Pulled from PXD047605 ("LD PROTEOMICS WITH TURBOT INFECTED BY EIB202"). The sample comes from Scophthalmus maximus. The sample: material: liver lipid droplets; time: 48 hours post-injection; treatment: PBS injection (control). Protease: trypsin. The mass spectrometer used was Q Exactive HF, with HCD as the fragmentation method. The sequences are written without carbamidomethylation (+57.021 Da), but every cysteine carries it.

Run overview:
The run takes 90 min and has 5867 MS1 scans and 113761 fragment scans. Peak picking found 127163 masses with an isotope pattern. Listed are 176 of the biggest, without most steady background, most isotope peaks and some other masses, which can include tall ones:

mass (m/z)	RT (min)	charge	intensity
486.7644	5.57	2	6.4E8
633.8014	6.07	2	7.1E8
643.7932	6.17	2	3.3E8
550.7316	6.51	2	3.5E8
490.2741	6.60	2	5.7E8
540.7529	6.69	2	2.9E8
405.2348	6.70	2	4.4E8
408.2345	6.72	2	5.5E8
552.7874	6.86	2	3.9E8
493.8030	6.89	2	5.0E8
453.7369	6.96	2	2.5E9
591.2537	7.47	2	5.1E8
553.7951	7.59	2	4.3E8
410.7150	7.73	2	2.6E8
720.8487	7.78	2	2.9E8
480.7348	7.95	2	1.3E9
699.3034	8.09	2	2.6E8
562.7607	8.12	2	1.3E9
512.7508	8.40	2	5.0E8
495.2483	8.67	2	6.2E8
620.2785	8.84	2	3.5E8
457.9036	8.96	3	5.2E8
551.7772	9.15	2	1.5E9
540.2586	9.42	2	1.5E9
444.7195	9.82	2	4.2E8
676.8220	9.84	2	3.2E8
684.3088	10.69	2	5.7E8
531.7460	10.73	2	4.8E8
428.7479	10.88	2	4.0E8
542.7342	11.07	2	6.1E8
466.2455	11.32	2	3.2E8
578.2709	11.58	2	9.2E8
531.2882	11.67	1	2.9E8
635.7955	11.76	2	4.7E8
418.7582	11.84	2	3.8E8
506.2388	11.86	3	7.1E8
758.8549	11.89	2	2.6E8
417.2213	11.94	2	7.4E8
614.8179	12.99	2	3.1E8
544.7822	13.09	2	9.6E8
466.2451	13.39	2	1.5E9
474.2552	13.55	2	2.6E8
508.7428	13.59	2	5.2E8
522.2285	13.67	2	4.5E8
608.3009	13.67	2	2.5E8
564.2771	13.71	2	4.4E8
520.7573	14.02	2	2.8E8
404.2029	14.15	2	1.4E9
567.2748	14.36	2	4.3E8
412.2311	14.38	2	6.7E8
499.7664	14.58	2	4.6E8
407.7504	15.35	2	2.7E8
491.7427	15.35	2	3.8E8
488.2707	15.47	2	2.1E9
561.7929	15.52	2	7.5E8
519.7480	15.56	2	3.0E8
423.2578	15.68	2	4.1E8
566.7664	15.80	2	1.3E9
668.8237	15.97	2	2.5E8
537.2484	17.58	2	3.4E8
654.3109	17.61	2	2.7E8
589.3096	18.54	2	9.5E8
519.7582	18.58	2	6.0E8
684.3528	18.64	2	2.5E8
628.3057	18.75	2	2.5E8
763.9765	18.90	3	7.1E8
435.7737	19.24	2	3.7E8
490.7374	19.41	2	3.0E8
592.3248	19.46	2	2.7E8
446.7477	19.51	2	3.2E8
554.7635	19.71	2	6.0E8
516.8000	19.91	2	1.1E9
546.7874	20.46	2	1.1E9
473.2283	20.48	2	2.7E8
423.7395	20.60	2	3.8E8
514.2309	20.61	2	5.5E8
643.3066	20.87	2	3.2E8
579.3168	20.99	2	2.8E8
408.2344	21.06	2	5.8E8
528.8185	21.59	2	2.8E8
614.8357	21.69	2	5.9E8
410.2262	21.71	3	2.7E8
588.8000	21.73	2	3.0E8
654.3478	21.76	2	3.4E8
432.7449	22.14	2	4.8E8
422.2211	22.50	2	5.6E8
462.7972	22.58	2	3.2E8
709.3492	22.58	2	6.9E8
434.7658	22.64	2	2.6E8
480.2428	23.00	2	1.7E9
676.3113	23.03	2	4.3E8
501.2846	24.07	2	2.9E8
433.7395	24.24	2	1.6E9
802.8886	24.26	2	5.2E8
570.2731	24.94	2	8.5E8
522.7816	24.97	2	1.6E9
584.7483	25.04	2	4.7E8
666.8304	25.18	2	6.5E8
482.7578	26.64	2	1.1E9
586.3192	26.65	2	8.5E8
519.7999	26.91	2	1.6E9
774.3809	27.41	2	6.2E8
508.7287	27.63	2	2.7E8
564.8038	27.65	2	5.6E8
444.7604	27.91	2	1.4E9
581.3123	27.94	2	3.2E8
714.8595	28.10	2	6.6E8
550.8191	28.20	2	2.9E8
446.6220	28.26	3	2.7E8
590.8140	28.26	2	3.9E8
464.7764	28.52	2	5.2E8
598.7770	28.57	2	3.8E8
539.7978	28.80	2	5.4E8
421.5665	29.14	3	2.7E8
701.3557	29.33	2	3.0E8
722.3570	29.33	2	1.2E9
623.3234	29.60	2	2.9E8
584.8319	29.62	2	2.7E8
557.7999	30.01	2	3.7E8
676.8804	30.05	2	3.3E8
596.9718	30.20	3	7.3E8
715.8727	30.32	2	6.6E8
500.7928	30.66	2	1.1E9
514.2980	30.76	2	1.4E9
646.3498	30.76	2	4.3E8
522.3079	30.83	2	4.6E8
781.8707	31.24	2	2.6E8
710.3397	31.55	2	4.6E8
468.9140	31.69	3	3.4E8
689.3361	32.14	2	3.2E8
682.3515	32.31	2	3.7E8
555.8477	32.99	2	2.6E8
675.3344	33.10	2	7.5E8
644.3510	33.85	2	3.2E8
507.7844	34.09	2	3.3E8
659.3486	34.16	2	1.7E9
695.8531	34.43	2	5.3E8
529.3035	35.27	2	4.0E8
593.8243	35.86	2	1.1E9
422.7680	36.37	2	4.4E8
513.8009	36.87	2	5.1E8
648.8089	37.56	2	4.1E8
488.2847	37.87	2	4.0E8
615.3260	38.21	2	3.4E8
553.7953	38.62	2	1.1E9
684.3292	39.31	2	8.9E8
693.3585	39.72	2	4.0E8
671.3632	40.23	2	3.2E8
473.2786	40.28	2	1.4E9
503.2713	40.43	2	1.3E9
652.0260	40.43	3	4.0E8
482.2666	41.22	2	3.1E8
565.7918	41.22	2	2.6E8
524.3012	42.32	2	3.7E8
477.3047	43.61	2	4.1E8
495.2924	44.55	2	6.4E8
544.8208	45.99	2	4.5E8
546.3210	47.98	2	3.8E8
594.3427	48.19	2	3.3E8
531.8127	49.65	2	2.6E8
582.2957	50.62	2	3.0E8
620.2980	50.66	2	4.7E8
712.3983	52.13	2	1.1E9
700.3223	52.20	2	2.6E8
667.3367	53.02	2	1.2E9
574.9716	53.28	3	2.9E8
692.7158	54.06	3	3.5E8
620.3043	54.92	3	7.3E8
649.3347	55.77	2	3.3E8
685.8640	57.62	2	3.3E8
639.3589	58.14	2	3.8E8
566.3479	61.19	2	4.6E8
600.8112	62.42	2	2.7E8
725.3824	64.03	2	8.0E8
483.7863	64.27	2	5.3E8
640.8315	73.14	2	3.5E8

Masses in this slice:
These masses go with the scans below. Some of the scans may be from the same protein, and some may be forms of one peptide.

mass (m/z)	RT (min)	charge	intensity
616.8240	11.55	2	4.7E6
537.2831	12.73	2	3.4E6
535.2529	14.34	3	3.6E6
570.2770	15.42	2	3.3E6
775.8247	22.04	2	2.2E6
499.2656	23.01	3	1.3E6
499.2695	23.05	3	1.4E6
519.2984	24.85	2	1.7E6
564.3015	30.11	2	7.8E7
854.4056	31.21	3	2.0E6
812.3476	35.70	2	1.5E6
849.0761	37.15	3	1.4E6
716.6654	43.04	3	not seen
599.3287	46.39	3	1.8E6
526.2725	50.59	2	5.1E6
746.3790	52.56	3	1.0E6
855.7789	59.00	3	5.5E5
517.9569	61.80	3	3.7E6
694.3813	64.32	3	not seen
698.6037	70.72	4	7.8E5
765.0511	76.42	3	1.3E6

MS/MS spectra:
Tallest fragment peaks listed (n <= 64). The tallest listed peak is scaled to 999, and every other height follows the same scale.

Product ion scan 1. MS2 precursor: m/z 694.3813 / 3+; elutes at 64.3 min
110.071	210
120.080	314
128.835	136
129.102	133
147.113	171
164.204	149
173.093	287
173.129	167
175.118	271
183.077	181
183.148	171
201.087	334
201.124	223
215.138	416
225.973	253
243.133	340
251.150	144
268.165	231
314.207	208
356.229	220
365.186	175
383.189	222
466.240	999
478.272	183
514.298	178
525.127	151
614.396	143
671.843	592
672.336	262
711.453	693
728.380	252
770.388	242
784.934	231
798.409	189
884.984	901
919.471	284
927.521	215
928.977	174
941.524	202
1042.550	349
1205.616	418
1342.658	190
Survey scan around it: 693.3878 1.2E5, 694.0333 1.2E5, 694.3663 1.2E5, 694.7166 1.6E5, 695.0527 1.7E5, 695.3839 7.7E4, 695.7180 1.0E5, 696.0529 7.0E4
What each peak is: none
Plausible peptides: no confident match

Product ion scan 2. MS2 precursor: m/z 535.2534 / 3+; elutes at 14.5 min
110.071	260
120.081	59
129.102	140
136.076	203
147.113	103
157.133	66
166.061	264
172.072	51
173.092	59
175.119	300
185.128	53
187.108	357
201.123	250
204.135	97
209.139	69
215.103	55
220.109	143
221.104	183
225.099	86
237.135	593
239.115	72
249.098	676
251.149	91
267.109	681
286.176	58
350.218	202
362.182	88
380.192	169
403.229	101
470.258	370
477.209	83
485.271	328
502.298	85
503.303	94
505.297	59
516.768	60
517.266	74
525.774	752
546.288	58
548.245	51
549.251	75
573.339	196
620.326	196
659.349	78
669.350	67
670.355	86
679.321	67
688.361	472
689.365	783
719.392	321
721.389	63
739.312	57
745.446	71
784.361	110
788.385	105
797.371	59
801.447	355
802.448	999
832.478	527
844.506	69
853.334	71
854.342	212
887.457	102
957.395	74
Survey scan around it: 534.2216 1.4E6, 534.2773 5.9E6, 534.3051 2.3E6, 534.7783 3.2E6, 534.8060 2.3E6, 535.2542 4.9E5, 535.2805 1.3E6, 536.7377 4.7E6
What each peak is:
m/z 175.12: y1 +R
m/z 546.29: y4 +EEI
m/z 679.32: y11-H2O++
m/z 201.12: a2
Plausible peptides:
  DIENKDDEVEEIR, probability 40%
  none of these, probability 60%
Protein: Myosin XVIIIAb (myo18ab, A0A8D3AYP1), if the peptide is right
Likely co-fragmented peptide: EHIDAVLDR, charge 2, m/z 534.28; its peaks: b2 267.11, b3 380.19, y3 403.23, y4 502.30, y5 573.34, y6 688.36, y7 801.45

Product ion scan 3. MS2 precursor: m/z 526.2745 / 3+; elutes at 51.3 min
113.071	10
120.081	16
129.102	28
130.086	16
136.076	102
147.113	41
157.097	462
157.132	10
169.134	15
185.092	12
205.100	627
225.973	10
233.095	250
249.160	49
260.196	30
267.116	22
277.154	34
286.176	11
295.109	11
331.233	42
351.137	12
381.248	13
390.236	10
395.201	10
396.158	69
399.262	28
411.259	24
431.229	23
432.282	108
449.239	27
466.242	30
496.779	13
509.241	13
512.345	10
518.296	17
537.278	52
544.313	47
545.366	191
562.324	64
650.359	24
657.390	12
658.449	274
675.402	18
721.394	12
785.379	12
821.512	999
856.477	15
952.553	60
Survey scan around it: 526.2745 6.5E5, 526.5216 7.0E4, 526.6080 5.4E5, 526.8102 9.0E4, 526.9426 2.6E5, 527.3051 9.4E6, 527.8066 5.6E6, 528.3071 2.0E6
What each peak is: none
Plausible peptides: unknown

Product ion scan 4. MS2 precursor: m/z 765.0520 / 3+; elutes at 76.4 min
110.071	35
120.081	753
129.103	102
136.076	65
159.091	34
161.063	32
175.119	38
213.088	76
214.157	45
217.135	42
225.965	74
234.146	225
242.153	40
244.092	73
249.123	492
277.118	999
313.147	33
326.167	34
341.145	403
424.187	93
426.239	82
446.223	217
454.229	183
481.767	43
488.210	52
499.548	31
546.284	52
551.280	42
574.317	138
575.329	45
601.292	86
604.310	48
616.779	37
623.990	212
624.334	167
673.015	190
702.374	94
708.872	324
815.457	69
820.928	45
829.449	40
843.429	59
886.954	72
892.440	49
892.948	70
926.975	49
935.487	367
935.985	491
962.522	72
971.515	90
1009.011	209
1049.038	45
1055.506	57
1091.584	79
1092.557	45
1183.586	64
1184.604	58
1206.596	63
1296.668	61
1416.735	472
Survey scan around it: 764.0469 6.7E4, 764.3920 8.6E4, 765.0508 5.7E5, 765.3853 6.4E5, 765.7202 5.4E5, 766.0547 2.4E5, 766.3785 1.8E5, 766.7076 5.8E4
What each peak is:
m/z 234.15: y2 +SK
m/z 446.22: y4 +PD
m/z 574.32: y5 +K
m/z 702.37: y6 +Q
m/z 815.46: y7 +L
m/z 962.52: y8 +F
m/z 481.77: y8++
m/z 1091.58: y9 +E
m/z 546.28: y9++
m/z 1206.60: y10 +D
m/z 1416.74: y12 +PL
m/z 708.87: y12++
m/z 829.45: y14++ +QL
m/z 886.95: y15++ +D
m/z 935.49: y16++ +P
m/z 623.99: y16+++
m/z 1009.01: y17++ +F
m/z 673.02: y17+++
m/z 277.12: b2 +FE
m/z 424.19: b3 +F
m/z 129.10: y1-H2O
m/z 820.93: y14-NH3++
m/z 926.98: y16-NH3++
m/z 249.12: a2
m/z 213.09: PD internal
m/z 244.09: DQ internal
m/z 326.17: PLD internal
m/z 341.15: PDQ internal
m/z 454.23: PDQL internal
m/z 488.21: FPDQ internal
m/z 551.28: PDQLP internal
m/z 120.08: imm. F
m/z 935.99: y16++ M+1
Plausible peptides:
  FEFPDQLPLDEFLQKPDSK, probability 99%
Protein: Ubiquitin carboxyl-terminal hydrolase 7 (F2P81_014788, A0A6A4SK01)

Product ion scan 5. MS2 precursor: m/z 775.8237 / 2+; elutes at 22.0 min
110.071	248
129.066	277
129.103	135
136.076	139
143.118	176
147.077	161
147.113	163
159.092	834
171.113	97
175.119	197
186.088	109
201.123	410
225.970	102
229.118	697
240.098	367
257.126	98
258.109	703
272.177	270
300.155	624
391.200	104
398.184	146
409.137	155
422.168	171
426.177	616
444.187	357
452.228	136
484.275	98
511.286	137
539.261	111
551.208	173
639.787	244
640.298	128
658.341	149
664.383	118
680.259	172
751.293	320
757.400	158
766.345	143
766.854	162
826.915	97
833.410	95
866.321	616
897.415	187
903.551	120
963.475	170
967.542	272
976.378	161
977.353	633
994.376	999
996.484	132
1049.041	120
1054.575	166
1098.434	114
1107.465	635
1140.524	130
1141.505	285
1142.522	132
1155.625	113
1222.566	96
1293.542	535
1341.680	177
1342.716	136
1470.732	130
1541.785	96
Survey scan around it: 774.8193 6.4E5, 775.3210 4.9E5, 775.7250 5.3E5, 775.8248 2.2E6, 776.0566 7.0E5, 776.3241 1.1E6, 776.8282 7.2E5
What each peak is:
m/z 147.11: y1 +K
m/z 422.17: y3 +CD
m/z 551.21: y4 +E
m/z 680.26: y5 +E
m/z 751.29: y6 +A
m/z 866.32: y7 +D
m/z 994.38: y8 +Q
m/z 1107.47: y9 +I
m/z 1293.54: y10 +W
m/z 258.11: b2 +EQ
m/z 444.19: b3 +W
m/z 129.10: y1-H2O
m/z 976.38: y8-H2O
m/z 977.35: y8-NH3
m/z 240.10: b2-H2O
m/z 426.18: b3-H2O
m/z 539.26: b4-H2O
m/z 159.09: imm. W
Plausible peptides:
  EQWIQDAEECDK, probability 99%
Protein: Pre-mRNA-processing factor 6 (PRPF6, A0A8D3DKP0)

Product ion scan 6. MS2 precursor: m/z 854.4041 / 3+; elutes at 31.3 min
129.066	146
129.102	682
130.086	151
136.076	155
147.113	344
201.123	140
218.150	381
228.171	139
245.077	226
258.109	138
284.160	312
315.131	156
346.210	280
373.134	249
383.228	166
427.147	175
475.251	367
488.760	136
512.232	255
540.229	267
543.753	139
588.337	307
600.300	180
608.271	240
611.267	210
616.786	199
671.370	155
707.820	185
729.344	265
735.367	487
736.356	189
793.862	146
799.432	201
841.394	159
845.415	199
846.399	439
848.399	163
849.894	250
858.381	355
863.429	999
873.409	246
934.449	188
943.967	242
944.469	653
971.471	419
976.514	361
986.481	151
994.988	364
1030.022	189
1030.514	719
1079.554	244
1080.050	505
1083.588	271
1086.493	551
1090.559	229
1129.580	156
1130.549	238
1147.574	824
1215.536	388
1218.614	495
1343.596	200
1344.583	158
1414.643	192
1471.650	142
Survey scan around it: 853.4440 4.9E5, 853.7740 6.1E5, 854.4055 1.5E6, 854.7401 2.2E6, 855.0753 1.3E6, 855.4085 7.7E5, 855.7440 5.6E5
What each peak is:
m/z 147.11: y1 +K
m/z 218.15: y2 +A
m/z 346.21: y3 +Q
m/z 475.25: y4 +E
m/z 588.34: y5 +L
m/z 735.37: y6 +M[Oxidation]
m/z 863.43: y7 +Q
m/z 976.51: y8 +I
m/z 488.76: y8++
m/z 1090.56: y9 +N
m/z 1147.57: y10 +G
m/z 1218.61: y11 +A
m/z 228.17: b2 +VK
m/z 600.30: b5 +DQE
m/z 729.34: b6 +E
m/z 858.38: b7 +E
m/z 971.47: b8 +L
m/z 1086.49: b9 +D
m/z 543.75: b9++
m/z 1215.54: b10 +E
m/z 608.27: b10++
m/z 1343.60: b11 +Q
m/z 1414.64: b12 +A
m/z 707.82: b12++
m/z 1471.65: b13 +G
m/z 849.89: b15++ +NI
m/z 129.10: y1-H2O
m/z 130.09: y1-NH3
m/z 201.12: y2-NH3
m/z 671.37: y6-CH4SO
m/z 799.43: y7-CH4SO
m/z 845.42: y7-H2O
m/z 846.40: y7-NH3
m/z 1129.58: y10-H2O
m/z 1130.55: y10-NH3
m/z 848.40: prec-H2O+++
m/z 129.07: AG internal
m/z 245.08: DE internal
m/z 258.11: QE internal
m/z 373.13: DQE internal
Plausible peptides:
  VKDQEEELDEQAGNIQM[Oxidation]LEQAK, probability 99%
Protein: Myosin XVIIIAb (myo18ab, A0A8D3AYP1)

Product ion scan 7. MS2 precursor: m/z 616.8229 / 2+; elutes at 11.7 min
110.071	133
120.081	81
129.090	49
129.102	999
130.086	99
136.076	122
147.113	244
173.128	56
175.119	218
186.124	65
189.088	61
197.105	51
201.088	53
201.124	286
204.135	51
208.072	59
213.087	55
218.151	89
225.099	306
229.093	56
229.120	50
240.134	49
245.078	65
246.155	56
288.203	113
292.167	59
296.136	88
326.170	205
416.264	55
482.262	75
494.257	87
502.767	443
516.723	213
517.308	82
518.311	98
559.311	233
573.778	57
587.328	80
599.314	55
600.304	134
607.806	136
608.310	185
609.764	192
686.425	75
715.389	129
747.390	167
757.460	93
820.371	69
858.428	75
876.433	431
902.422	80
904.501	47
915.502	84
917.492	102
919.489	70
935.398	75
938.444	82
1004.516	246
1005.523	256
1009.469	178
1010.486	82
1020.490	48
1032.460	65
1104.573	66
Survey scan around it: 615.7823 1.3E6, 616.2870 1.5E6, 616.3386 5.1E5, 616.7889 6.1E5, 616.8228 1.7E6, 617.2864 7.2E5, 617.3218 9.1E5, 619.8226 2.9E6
What each peak is:
m/z 147.11: y1 +K
m/z 218.15: y2 +A
m/z 517.31: y5 +GEL
m/z 747.39: y7 +ET
m/z 876.43: y8 +E
m/z 1004.52: y9 +K
m/z 502.77: y9++
m/z 559.31: y10++ +I
m/z 229.12: b2 +DI
m/z 902.42: b8
m/z 129.10: y1-H2O
m/z 130.09: y1-NH3
m/z 858.43: y8-H2O
m/z 494.26: y9-NH3++
m/z 201.12: a2
m/z 608.31: prec-NH3++
m/z 1005.52: y9 M+1
Plausible peptides:
  DIKEETGELAK, probability 99%
Protein: Myosin XVIIIAb (myo18ab, A0A8D3AYP1)

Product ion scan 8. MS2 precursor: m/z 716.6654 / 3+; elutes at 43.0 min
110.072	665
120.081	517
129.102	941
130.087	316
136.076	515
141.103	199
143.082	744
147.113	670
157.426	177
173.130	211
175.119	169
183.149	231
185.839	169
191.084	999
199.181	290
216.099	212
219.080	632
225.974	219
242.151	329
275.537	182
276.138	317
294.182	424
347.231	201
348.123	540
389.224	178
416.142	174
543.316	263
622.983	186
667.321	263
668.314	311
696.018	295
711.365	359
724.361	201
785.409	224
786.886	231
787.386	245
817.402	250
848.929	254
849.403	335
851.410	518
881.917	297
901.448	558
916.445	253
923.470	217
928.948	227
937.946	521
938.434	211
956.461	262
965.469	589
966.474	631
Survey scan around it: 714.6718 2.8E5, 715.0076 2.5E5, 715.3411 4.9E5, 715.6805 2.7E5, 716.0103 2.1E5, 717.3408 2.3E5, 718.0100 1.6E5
What each peak is:
m/z 147.11: y1 +K
m/z 347.23: y3 +IS
m/z 965.47: y8
m/z 786.89: y13++
m/z 851.41: y14++ +E
m/z 219.08: b2 +SM
m/z 348.12: b3 +E
m/z 129.10: y1-H2O
m/z 130.09: y1-NH3
m/z 956.46: y16-H2O++
m/z 191.08: a2
m/z 110.07: imm. H
m/z 787.39: y13++ M+1
m/z 966.47: y8 M+1
Plausible peptides:
  SMEVEIEDLHVQM[Oxidation]EDISK, probability 90%
Protein: Myosin XVIIIAb (myo18ab, A0A8D3AYP1)

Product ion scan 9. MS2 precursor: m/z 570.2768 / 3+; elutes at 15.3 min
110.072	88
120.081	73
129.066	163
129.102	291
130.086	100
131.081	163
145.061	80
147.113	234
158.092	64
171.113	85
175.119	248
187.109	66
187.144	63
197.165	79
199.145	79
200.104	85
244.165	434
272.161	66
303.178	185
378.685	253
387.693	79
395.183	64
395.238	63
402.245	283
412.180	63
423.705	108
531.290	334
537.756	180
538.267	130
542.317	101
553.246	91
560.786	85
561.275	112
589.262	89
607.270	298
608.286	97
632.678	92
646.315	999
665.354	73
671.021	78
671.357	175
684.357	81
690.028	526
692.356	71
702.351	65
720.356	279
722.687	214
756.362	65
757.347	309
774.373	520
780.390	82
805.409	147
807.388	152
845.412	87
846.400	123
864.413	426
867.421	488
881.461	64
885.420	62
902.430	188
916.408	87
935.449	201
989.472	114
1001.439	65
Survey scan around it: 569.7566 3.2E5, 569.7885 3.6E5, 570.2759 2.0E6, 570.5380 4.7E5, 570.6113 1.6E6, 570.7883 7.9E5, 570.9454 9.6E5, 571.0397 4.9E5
What each peak is:
m/z 175.12: y1 +R
m/z 303.18: y2 +Q
m/z 402.25: y3 +V
m/z 531.29: y4 +E
m/z 646.32: y5 +D
m/z 774.37: y6 +Q
m/z 387.69: y6++
m/z 845.41: y7 +A
m/z 902.43: y8 +G
m/z 989.47: y9 +S
m/z 607.27: b5
m/z 720.36: b6 +L
m/z 807.39: b7 +S
m/z 864.41: b8 +G
m/z 935.45: b9 +A
m/z 158.09: y1-NH3
m/z 756.36: y6-H2O
m/z 757.35: y6-NH3
m/z 378.69: y6-H2O++
m/z 885.42: y8-NH3
m/z 589.26: b5-H2O
m/z 702.35: b6-H2O
m/z 846.40: b8-H2O
m/z 423.71: b8-H2O++
m/z 129.07: GA internal
m/z 145.06: SG internal
m/z 200.10: AQ internal
m/z 120.08: imm. F
Plausible peptides:
  KFDSELSGAQDEVQR, probability 99%
Protein: Myosin XVIIIAb (myo18ab, A0A8D3AYP1)

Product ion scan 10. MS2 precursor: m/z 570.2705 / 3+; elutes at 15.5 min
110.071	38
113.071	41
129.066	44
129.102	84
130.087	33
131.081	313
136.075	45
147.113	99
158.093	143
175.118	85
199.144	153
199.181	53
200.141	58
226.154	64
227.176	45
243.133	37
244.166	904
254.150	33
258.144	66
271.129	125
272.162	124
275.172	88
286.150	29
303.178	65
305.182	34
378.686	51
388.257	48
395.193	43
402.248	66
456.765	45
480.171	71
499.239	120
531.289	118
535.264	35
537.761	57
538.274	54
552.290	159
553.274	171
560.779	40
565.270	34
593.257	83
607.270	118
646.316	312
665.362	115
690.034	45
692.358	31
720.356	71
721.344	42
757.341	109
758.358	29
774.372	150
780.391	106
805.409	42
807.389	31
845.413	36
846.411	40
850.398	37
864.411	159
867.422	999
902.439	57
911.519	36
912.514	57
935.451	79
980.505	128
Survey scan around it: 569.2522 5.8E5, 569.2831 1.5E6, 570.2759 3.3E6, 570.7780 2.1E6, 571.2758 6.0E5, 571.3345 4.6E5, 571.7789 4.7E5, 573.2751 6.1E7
Same precursor as scan 9 and at about the same time. The peaks in common include scan 9's y1, y2, y3, y4, y5, y6, y7 and y8.
What each peak is:
m/z 175.12: y1 +R
m/z 303.18: y2 +Q
m/z 402.25: y3 +V
m/z 531.29: y4 +E
m/z 646.32: y5 +D
m/z 774.37: y6 +Q
m/z 845.41: y7 +A
m/z 902.44: y8 +G
m/z 607.27: b5
m/z 720.36: b6 +L
m/z 807.39: b7 +S
m/z 864.41: b8 +G
m/z 935.45: b9 +A
m/z 158.09: y1-NH3
m/z 286.15: y2-NH3
m/z 378.69: y6-H2O++
m/z 395.19: b7-H2O++
m/z 692.36: a6
m/z 258.14: LSG internal
Plausible peptides:
  KFDSELSGAQDEVQR, probability 90%
Protein: Myosin XVIIIAb (myo18ab, A0A8D3AYP1)

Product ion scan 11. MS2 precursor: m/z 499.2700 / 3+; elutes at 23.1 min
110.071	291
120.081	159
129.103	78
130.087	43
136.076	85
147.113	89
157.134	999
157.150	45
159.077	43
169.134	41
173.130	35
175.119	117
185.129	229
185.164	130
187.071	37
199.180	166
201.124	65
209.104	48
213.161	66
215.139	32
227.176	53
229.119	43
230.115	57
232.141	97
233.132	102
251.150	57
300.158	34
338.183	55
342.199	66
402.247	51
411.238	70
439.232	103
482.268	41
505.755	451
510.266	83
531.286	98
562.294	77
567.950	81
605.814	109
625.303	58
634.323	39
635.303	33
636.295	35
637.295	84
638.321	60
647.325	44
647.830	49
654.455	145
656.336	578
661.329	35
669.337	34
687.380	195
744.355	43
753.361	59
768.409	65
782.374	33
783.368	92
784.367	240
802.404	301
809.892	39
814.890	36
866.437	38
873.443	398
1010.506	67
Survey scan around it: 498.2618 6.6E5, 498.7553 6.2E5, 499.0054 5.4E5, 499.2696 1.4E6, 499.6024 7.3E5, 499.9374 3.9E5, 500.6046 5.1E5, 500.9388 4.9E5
What each peak is:
m/z 175.12: y1 +R
m/z 402.25: y3 +IN
m/z 531.29: y4 +E
m/z 687.38: y6 +GV
m/z 802.40: y7 +N[Deamidated]
m/z 873.44: y8 +A
m/z 1010.51: y9 +H
m/z 505.76: y9++
m/z 562.29: y10++ +L
m/z 605.81: y11++ +S
m/z 656.34: y12++ +T
m/z 185.13: b2 +AI
m/z 866.44: b9
m/z 647.33: y12-H2O++
m/z 647.83: y12-NH3++
m/z 157.13: a2
m/z 159.08: AN[Deamidated]-CO internal
m/z 173.13: SL-CO internal
m/z 187.07: AN[Deamidated] internal
m/z 201.12: SL internal
m/z 209.10: HA internal
m/z 215.14: IT internal
m/z 229.12: VE internal
m/z 251.15: LH internal
m/z 338.18: SLH internal
m/z 439.23: TSLH internal
m/z 110.07: imm. H
Plausible peptides:
  AITSLHAN[Deamidated]GVEINR, probability 99%
Protein: Pre-mRNA-processing factor 6 (PRPF6, A0A8D3DKP0)

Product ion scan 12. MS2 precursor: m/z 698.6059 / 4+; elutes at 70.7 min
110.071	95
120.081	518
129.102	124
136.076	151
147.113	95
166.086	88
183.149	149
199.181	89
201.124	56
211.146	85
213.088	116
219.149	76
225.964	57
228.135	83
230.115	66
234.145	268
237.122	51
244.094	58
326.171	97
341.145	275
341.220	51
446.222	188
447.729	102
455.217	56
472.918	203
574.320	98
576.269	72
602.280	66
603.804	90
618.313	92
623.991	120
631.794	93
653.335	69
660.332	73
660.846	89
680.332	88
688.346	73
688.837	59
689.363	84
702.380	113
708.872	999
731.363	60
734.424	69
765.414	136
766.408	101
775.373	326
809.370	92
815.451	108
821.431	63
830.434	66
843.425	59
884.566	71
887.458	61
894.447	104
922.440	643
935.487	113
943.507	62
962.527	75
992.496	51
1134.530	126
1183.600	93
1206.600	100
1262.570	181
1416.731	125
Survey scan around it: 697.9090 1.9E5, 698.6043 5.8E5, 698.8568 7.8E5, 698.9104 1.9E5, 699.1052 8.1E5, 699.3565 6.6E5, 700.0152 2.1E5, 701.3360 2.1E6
Compared with scan 4, this peptide measures about 498.26 Da heavier. Recurring here: scan 4's y5, y6, y8, y10, y12, y12++, y16++ and y16+++. Shifted by that mass: scan 4's b2 to 775.37 (b6 here), b3 to 922.44 (b7 here).
What each peak is:
m/z 147.11: y1 +K
m/z 234.15: y2 +S
m/z 446.22: y4 +PD
m/z 574.32: y5 +K
m/z 702.38: y6 +Q
m/z 962.53: y8 +FL
m/z 1206.60: y10 +DE
m/z 603.80: y10++
m/z 1416.73: y12 +PL
m/z 708.87: y12++
m/z 472.92: y12+++
m/z 765.41: y13++ +L
m/z 935.49: y16++ +PDQ
m/z 623.99: y16+++
m/z 228.14: b2 +IN
m/z 775.37: b6
m/z 922.44: b7 +F
m/z 1134.53: b9 +PD
m/z 1262.57: b10 +Q
m/z 631.79: b10++
m/z 129.10: y1-H2O
m/z 166.09: y3-H2O++
m/z 894.45: a7
m/z 183.15: LP-CO internal
m/z 211.15: LP internal
m/z 213.09: PD internal
m/z 244.09: DQ internal
m/z 326.17: PLD internal
m/z 341.15: PDQ internal
m/z 455.22: PLDE internal
m/z 602.28: PLDEF internal
m/z 120.08: imm. F
Plausible peptides:
  INDRFEFPDQLPLDEFLQKPDSK, probability 99%
Protein: Ubiquitin carboxyl-terminal hydrolase 7 (F2P81_014788, A0A6A4SK01)

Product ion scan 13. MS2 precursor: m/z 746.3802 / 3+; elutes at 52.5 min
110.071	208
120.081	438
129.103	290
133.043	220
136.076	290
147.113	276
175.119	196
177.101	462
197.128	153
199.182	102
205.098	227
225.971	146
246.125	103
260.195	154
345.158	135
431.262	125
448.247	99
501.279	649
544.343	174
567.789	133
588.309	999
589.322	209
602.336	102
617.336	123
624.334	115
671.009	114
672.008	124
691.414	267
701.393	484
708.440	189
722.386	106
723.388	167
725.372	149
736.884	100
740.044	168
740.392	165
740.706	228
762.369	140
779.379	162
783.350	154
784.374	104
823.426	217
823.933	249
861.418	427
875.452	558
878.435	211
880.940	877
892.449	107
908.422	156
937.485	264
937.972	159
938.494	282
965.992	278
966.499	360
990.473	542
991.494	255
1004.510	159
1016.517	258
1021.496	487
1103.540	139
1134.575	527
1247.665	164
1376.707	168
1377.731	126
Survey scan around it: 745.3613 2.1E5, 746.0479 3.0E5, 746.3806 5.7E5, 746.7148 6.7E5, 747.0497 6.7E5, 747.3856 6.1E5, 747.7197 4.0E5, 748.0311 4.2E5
What each peak is:
m/z 175.12: y1 +R
m/z 501.28: y5
m/z 588.31: y6 +S
m/z 701.39: y7 +L
m/z 861.42: y8 +C
m/z 990.47: y9 +E
m/z 1103.54: y10 +L
m/z 892.45: b8
m/z 1021.50: b9 +E
m/z 1134.58: b10 +L
m/z 567.79: b10++
m/z 1247.67: b11 +L
m/z 624.33: b11++
m/z 1376.71: b12 +E
m/z 199.18: a2
m/z 740.71: prec-NH3+++
m/z 110.07: imm. H
m/z 133.04: imm. C(cam)
Plausible peptides:
  IIGVHQEDELLECLSPAASR, probability 90%
Protein: Ubiquitin carboxyl-terminal hydrolase 7 (F2P81_014788, A0A6A4SK01)

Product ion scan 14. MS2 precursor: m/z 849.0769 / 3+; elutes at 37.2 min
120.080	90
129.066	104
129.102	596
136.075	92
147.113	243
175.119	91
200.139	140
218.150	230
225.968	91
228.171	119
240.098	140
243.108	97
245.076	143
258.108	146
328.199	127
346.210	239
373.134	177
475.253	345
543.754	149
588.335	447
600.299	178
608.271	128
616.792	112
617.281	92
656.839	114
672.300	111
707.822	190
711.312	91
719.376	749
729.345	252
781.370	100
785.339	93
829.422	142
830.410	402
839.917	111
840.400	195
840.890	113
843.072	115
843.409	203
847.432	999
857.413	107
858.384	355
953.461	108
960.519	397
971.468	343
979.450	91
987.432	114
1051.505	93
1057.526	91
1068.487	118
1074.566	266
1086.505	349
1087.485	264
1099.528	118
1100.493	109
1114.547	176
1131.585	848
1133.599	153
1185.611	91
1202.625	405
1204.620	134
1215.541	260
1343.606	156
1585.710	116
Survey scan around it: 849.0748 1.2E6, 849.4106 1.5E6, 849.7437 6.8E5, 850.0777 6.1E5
Compared with scan 6, the neutral mass is about 15.98 Da lighter. The peaks in common include scan 6's b10++, b11, b12++, y1, y2, y3, y4 and y5. Shifted by that mass: scan 6's y6 to 719.38, y7 to 847.43, y8 to 960.52, y9 to 1074.57, y10 to 1131.59.
What each peak is:
m/z 147.11: y1 +K
m/z 218.15: y2 +A
m/z 346.21: y3 +Q
m/z 475.25: y4 +E
m/z 588.34: y5 +L
m/z 719.38: y6 +M
m/z 847.43: y7 +Q
m/z 960.52: y8 +I
m/z 1074.57: y9 +N
m/z 1131.59: y10 +G
m/z 1202.63: y11 +A
m/z 228.17: b2 +VK
m/z 600.30: b5 +DQE
m/z 729.35: b6 +E
m/z 858.38: b7 +E
m/z 971.47: b8 +L
m/z 1086.51: b9 +D
m/z 543.75: b9++
m/z 1215.54: b10 +E
m/z 608.27: b10++
m/z 1343.61: b11 +Q
m/z 672.30: b11++
m/z 707.82: b12++ +A
m/z 1585.71: b14 +GN
m/z 979.45: b17++ +IQM
m/z 1100.49: b19++ +LE
m/z 129.10: y1-H2O
m/z 200.14: y2-H2O
m/z 328.20: y3-H2O
m/z 829.42: y7-H2O
m/z 830.41: y7-NH3
m/z 1057.53: y9-NH3
m/z 1114.55: y10-NH3
m/z 1185.61: y11-NH3
m/z 656.84: y12-H2O++
m/z 953.46: b8-H2O
m/z 1068.49: b9-H2O
m/z 840.89: b15-H2O++
m/z 843.07: prec-H2O+++
m/z 843.41: prec-NH3+++
m/z 129.07: AG internal
m/z 240.10: QE-H2O internal
m/z 243.11: AGN internal
m/z 245.08: DE internal
m/z 258.11: QE internal
m/z 373.13: DQE internal
Plausible peptides:
  VKDQEEELDEQAGNIQMLEQAK, probability 99%
Protein: Myosin XVIIIAb (myo18ab, A0A8D3AYP1)

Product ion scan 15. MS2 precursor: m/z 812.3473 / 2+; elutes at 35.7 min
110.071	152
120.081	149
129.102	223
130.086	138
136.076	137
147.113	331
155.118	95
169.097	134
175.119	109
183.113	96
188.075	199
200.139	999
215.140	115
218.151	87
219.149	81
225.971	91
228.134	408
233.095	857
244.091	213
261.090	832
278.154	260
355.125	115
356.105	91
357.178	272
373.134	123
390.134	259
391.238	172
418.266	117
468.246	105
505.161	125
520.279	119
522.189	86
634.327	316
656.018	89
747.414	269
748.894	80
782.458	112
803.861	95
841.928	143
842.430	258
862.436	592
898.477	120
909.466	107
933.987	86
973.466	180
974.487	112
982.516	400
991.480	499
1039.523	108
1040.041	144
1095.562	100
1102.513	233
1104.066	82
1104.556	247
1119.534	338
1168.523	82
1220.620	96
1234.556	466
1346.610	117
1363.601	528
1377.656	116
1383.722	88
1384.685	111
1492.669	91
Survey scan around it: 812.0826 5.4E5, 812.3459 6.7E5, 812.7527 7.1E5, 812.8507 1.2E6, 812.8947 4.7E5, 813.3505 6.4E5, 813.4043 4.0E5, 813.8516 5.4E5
What each peak is:
m/z 147.11: y1 +K
m/z 278.15: y2 +M
m/z 391.24: y3 +L
m/z 520.28: y4 +E
m/z 634.33: y5 +N
m/z 747.41: y6 +L
m/z 862.44: y7 +D
m/z 991.48: y8 +E
m/z 1119.53: y9 +Q
m/z 1234.56: y10 +D
m/z 1363.60: y11 +E
m/z 261.09: b2 +ME
m/z 390.13: b3 +E
m/z 505.16: b4 +D
m/z 129.10: y1-H2O
m/z 130.09: y1-NH3
m/z 973.47: y8-H2O
m/z 1102.51: y9-NH3
m/z 233.10: a2
m/z 200.14: LN-CO internal
m/z 228.13: LN internal
m/z 244.09: DQ internal
m/z 355.13: EDQ-H2O internal
m/z 357.18: LNE internal
m/z 373.13: EDQ internal
Plausible peptides:
  MEEDQEDLNELMK, probability 99%
Protein: Myosin XVIIIAb (myo18ab, A0A8D3AYP1)

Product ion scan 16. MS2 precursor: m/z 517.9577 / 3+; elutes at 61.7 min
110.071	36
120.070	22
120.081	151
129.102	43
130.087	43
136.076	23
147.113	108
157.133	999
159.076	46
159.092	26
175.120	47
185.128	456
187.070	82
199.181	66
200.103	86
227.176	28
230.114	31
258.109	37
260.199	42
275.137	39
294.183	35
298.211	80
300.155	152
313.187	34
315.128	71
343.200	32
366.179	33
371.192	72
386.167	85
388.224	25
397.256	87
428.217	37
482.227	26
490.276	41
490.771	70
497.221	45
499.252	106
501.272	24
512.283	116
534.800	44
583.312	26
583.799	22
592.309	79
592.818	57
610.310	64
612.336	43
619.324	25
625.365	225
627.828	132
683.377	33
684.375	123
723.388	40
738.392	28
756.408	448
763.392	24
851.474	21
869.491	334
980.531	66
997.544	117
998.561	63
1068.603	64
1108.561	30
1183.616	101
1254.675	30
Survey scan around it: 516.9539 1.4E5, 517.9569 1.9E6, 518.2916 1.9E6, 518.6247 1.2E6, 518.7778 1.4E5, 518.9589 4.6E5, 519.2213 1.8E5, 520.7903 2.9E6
What each peak is:
m/z 147.11: y1 +K
m/z 260.20: y2 +I
m/z 397.26: y3 +H
m/z 512.28: y4 +D
m/z 625.37: y5 +L
m/z 313.19: y5++
m/z 756.41: y6 +M
m/z 869.49: y7 +I
m/z 997.54: y8 +Q
m/z 1068.60: y9 +A
m/z 534.80: y9++
m/z 1183.62: y10 +D
m/z 592.31: y10++
m/z 1254.68: y11 +A
m/z 627.83: y11++
m/z 684.38: y12++ +L
m/z 185.13: b2 +AL
m/z 298.21: b3 +L
m/z 683.38: b7
m/z 129.10: y1-H2O
m/z 130.09: y1-NH3
m/z 738.39: y6-H2O
m/z 851.47: y7-H2O
m/z 980.53: y8-NH3
m/z 490.28: y8-H2O++
m/z 490.77: y8-NH3++
m/z 583.31: y10-H2O++
m/z 583.80: y10-NH3++
m/z 619.32: y11-NH3++
m/z 157.13: a2
m/z 159.08: AD-CO internal
m/z 187.07: AD internal
m/z 199.18: LL-CO internal
m/z 200.10: AQ internal
m/z 227.18: LL internal
m/z 258.11: ADA internal
m/z 300.16: LAD internal
m/z 315.13: DAQ internal
m/z 366.18: LDH internal
m/z 371.19: LADA internal
m/z 386.17: ADAQ internal
m/z 428.22: DAQI internal
m/z 497.22: MLDH internal
m/z 110.07: imm. H
Plausible peptides:
  ALLADAQIMLDHIK, probability 99%
Protein: Myosin XVIIIAb (myo18ab, A0A8D3AYP1)

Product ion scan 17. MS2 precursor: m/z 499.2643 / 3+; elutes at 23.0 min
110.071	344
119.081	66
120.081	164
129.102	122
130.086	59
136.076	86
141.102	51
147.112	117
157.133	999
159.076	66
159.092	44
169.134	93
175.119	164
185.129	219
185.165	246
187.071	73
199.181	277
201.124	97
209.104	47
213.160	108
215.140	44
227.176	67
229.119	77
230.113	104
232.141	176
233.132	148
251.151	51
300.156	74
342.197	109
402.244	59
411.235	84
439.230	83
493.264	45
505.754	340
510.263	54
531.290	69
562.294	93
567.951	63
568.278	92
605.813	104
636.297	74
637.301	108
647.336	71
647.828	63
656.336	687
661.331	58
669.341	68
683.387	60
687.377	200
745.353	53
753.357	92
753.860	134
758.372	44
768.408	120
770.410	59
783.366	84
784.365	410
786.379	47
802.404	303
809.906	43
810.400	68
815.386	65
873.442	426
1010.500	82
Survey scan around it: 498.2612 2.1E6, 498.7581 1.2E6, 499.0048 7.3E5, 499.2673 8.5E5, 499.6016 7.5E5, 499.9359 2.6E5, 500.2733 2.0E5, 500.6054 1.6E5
The same precursor as scan 11 and at about the same time. The peaks in common include scan 11's y6, y7, y8, y9, y9++, y10++, y11++ and y12++.
What each peak is:
m/z 175.12: y1 +R
m/z 402.24: y3 +IN
m/z 531.29: y4 +E
m/z 687.38: y6 +GV
m/z 802.40: y7 +N[Deamidated]
m/z 873.44: y8 +A
m/z 1010.50: y9 +H
m/z 505.75: y9++
m/z 562.29: y10++ +L
m/z 605.81: y11++ +S
m/z 656.34: y12++ +T
m/z 185.13: b2 +AI
m/z 647.34: y12-H2O++
m/z 647.83: y12-NH3++
m/z 157.13: a2
m/z 493.26: prec-H2O+++
m/z 159.08: AN[Deamidated]-CO internal
m/z 187.07: AN[Deamidated] internal
m/z 201.12: SL internal
m/z 209.10: HA internal
m/z 215.14: IT internal
m/z 229.12: VE internal
m/z 251.15: LH internal
m/z 439.23: TSLH internal
m/z 110.07: imm. H
Plausible peptides:
  AITSLHAN[Deamidated]GVEINR, probability 99%
Protein: Pre-mRNA-processing factor 6 (PRPF6, A0A8D3DKP0)

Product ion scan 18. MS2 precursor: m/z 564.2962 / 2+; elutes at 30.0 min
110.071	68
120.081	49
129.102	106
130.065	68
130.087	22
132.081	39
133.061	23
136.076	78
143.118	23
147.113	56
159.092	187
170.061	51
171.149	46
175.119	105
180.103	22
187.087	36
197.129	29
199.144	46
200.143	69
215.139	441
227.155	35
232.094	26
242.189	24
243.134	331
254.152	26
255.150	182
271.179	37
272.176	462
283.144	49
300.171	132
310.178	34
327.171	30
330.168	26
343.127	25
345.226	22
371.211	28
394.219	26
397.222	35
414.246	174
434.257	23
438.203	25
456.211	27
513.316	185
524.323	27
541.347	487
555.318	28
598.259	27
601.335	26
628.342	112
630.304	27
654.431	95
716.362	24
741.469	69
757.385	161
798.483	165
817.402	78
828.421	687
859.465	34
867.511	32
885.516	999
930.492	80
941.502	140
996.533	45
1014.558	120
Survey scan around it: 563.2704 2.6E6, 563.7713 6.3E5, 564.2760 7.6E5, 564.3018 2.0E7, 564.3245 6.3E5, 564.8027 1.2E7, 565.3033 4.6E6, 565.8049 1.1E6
What each peak is:
m/z 175.12: y1 +R
m/z 414.25: y4 +PAA
m/z 513.32: y5 +V
m/z 628.34: y6 +D
m/z 757.39: y7 +E
m/z 828.42: y8 +A
m/z 941.50: y9 +L
m/z 300.17: b2 +WL
m/z 371.21: b3 +A
m/z 397.22: y4-NH3
m/z 272.18: a2
m/z 159.09: imm. W
Plausible peptides:
  WLAEDVPAAR, probability 99%
Protein: Pre-mRNA-processing factor 6 (PRPF6, A0A8D3DKP0)

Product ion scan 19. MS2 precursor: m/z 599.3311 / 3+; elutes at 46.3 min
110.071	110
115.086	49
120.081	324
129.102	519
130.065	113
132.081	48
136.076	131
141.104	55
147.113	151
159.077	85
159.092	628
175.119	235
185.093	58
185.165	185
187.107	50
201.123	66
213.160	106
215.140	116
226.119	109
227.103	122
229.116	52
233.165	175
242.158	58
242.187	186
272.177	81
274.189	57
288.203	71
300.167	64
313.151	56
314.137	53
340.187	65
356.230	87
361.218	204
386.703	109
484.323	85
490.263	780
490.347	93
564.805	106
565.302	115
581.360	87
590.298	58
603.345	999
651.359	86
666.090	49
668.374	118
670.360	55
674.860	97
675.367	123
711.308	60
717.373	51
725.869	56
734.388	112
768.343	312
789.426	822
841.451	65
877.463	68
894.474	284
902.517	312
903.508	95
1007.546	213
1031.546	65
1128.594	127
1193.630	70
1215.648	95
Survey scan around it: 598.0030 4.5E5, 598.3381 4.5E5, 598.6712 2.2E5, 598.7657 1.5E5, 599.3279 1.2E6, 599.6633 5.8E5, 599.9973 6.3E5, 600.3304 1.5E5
What each peak is:
m/z 175.12: y1 +R
m/z 274.19: y2 +V
m/z 361.22: y3 +S
m/z 490.26: y4 +E
m/z 603.35: y5 +L
m/z 789.43: y6 +W
m/z 902.52: y7 +L
m/z 1031.55: y8 +E
m/z 1128.59: y9 +P
m/z 564.81: y9++
m/z 1215.65: y10 +S
m/z 242.19: b2 +LK
m/z 356.23: b3 +N
m/z 668.37: b6 +PQS
m/z 894.47: b8 +PE
m/z 1007.55: b9 +L
m/z 1193.63: b10 +W
m/z 386.70: y6-NH3++
m/z 185.09: SP internal
m/z 187.11: SV internal
m/z 226.12: PQ internal
m/z 227.10: PE internal
m/z 313.15: PQS internal
m/z 314.14: SPE internal
m/z 340.19: PEL internal
m/z 159.09: imm. W
m/z 565.30: y9++ M+1
Plausible peptides:
  LKNPQSPELWLESVR, probability 99%
Protein: Pre-mRNA-processing factor 6 (PRPF6, A0A8D3DKP0)

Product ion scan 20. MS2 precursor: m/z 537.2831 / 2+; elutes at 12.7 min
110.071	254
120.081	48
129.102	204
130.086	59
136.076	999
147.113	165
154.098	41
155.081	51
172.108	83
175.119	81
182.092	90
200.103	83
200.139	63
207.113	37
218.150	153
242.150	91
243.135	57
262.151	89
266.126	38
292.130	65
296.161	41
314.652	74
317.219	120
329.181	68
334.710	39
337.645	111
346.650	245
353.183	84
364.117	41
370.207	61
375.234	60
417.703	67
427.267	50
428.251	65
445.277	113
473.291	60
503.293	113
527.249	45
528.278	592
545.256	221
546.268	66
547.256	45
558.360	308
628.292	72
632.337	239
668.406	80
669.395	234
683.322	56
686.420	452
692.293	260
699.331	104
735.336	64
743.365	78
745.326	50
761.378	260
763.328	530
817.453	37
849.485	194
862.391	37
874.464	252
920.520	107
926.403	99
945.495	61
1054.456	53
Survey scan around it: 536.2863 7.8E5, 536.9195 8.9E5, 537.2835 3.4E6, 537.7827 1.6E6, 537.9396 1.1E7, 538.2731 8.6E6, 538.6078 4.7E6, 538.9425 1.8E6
What each peak is:
m/z 175.12: y1 +R
m/z 262.15: y2 +S
m/z 375.23: y3 +L
m/z 503.29: y4 +Q
m/z 632.34: y5 +E
m/z 761.38: y6 +E
m/z 874.46: y7 +L
m/z 945.50: y8 +A
m/z 200.10: b2 +QA
m/z 699.33: b6
m/z 743.37: y6-H2O
m/z 182.09: b2-H2O
m/z 296.16: b3-NH3
m/z 172.11: a2
m/z 528.28: prec-H2O++
m/z 329.18: QLS internal
Plausible peptides:
  QALEEQLSR, probability 99%
Protein: Myosin XVIIIAb (myo18ab, A0A8D3AYP1)

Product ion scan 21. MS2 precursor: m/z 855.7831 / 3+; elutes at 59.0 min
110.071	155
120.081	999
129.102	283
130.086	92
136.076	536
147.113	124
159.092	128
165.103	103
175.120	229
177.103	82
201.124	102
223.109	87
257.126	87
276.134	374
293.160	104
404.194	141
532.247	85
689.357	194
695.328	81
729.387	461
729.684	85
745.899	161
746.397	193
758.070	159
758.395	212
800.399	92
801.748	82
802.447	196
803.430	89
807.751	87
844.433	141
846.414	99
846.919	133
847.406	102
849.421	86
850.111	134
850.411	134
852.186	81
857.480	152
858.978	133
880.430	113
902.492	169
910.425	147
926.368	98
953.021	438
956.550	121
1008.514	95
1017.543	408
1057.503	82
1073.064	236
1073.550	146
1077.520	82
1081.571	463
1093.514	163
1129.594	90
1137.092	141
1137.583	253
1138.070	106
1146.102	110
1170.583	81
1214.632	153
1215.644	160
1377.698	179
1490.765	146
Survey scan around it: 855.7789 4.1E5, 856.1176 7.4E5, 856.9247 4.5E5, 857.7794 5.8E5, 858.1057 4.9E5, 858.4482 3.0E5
What each peak is:
m/z 175.12: y1 +R
m/z 729.39: y6
m/z 857.48: y7 +K
m/z 956.55: y8 +V
m/z 1214.63: y10 +EE
m/z 1377.70: y11 +Y
m/z 689.36: y11++
m/z 1490.77: y12 +L
m/z 745.90: y12++
m/z 802.45: y13++ +I
m/z 858.98: y14++ +L
m/z 902.49: y15++ +S
m/z 953.02: y16++ +T
m/z 1017.54: y17++ +E
m/z 1081.57: y18++ +Q
m/z 276.13: b3 +AGF
m/z 404.19: b4 +Q
m/z 532.25: b5 +Q
m/z 1073.06: y18-NH3++
m/z 1137.09: y19-NH3++
m/z 850.11: prec-NH3+++
m/z 201.12: SL internal
m/z 257.13: QQ internal
m/z 120.08: imm. F
m/z 136.08: imm. Y
m/z 746.40: y12++ M+1
m/z 1215.64: y10 M+1
Plausible peptides:
  AGFQQETSLILYEEVKPNLTER, probability 90%
Protein: Ubiquitin carboxyl-terminal hydrolase 7 (F2P81_014788, A0A6A4SK01)

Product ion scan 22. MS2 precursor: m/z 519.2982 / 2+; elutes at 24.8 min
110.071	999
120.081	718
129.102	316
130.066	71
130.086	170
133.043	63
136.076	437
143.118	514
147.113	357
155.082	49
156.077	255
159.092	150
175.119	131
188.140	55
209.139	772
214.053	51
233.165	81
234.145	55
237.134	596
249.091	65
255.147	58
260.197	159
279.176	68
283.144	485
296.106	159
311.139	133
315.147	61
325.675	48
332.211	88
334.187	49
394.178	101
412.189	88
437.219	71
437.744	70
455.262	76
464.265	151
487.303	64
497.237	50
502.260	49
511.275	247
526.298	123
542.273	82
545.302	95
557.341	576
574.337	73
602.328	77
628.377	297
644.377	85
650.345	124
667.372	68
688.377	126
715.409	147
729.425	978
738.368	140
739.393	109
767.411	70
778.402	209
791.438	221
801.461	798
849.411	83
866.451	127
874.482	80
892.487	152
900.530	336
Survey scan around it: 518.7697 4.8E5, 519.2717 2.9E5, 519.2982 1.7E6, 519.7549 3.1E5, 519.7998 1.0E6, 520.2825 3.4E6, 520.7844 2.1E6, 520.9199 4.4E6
What each peak is:
m/z 147.11: y1 +K
m/z 260.20: y2 +L
m/z 574.34: y4 +WQ
m/z 688.38: y5 +N
m/z 801.46: y6 +L
m/z 900.53: y7 +V
m/z 237.13: b2 +HV
m/z 464.27: b4 +LN
m/z 650.35: b5 +W
m/z 325.68: b5++
m/z 778.40: b6 +Q
m/z 129.10: y1-H2O
m/z 130.09: y1-NH3
m/z 332.21: b3-H2O
m/z 209.14: a2
m/z 542.27: LNWQ internal
m/z 110.07: imm. H
m/z 159.09: imm. W
Plausible peptides:
  HVLNWQLK, probability 99%
Protein: Pre-mRNA-processing factor 6 (PRPF6, A0A8D3DKP0)
Likely co-fragmented peptide: FYTAPTAIR, charge 2, m/z 520.28; its peaks: y1 175.12, b2 311.14, b3 412.19, y5 557.34, y6 628.38, y7 729.43, y8 892.49

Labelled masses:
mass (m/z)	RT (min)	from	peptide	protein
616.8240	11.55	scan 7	DIKEETGELAK	myo18ab
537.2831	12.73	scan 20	QALEEQLSR	myo18ab
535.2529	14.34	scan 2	DIENKDDEVEEIR (only a guess)	myo18ab, if the peptide is right
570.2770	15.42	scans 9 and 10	KFDSELSGAQDEVQR	myo18ab
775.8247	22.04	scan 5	EQWIQDAEECDK	PRPF6
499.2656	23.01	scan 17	AITSLHAN[Deamidated]GVEINR	PRPF6
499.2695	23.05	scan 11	AITSLHAN[Deamidated]GVEINR	PRPF6
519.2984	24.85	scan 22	HVLNWQLK	PRPF6
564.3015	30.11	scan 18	WLAEDVPAAR	PRPF6
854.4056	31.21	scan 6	VKDQEEELDEQAGNIQM[Oxidation]LEQAK	myo18ab
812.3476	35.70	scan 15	MEEDQEDLNELMK	myo18ab
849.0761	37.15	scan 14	VKDQEEELDEQAGNIQMLEQAK	myo18ab
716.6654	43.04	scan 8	SMEVEIEDLHVQM[Oxidation]EDISK	myo18ab
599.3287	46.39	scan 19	LKNPQSPELWLESVR	PRPF6
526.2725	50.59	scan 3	unknown	-
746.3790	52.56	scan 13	IIGVHQEDELLECLSPAASR	Ubiquitin carboxyl-terminal hydrolase 7 (A0A6A4SK01)
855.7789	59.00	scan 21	AGFQQETSLILYEEVKPNLTER	Ubiquitin carboxyl-terminal hydrolase 7 (A0A6A4SK01)
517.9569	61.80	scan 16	ALLADAQIMLDHIK	myo18ab
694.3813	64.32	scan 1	unknown	-
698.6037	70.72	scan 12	INDRFEFPDQLPLDEFLQKPDSK	Ubiquitin carboxyl-terminal hydrolase 7 (A0A6A4SK01)
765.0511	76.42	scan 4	FEFPDQLPLDEFLQKPDSK	Ubiquitin carboxyl-terminal hydrolase 7 (A0A6A4SK01)

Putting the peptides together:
- Scans 4, 12, 13 and 21: 4 peptides of Ubiquitin carboxyl-terminal hydrolase 7 (F2P81_014788, A0A6A4SK01). These scans cover residues 531-553, 830-851 and 1055-1074 of its 1208 residues.
- Scans 5, 11, 17, 18, 19 and 22: 5 peptides of Pre-mRNA-processing factor 6 (PRPF6, A0A8D3DKP0). These scans cover residues 544-569, 673-682, 856-870 and 1002-1009 of its 1025 residues.
- Scans 6, 7, 8, 9, 10, 14, 15, 16 and 20: 7 peptides of Myosin XVIIIAb (myo18ab, A0A8D3AYP1). These scans cover residues 1459-1473, 1548-1569, 1660-1673, 1705-1722, 1725-1733, 1745-1757 and 1879-1889 of its 2501 residues. Scan 2 may belong here too.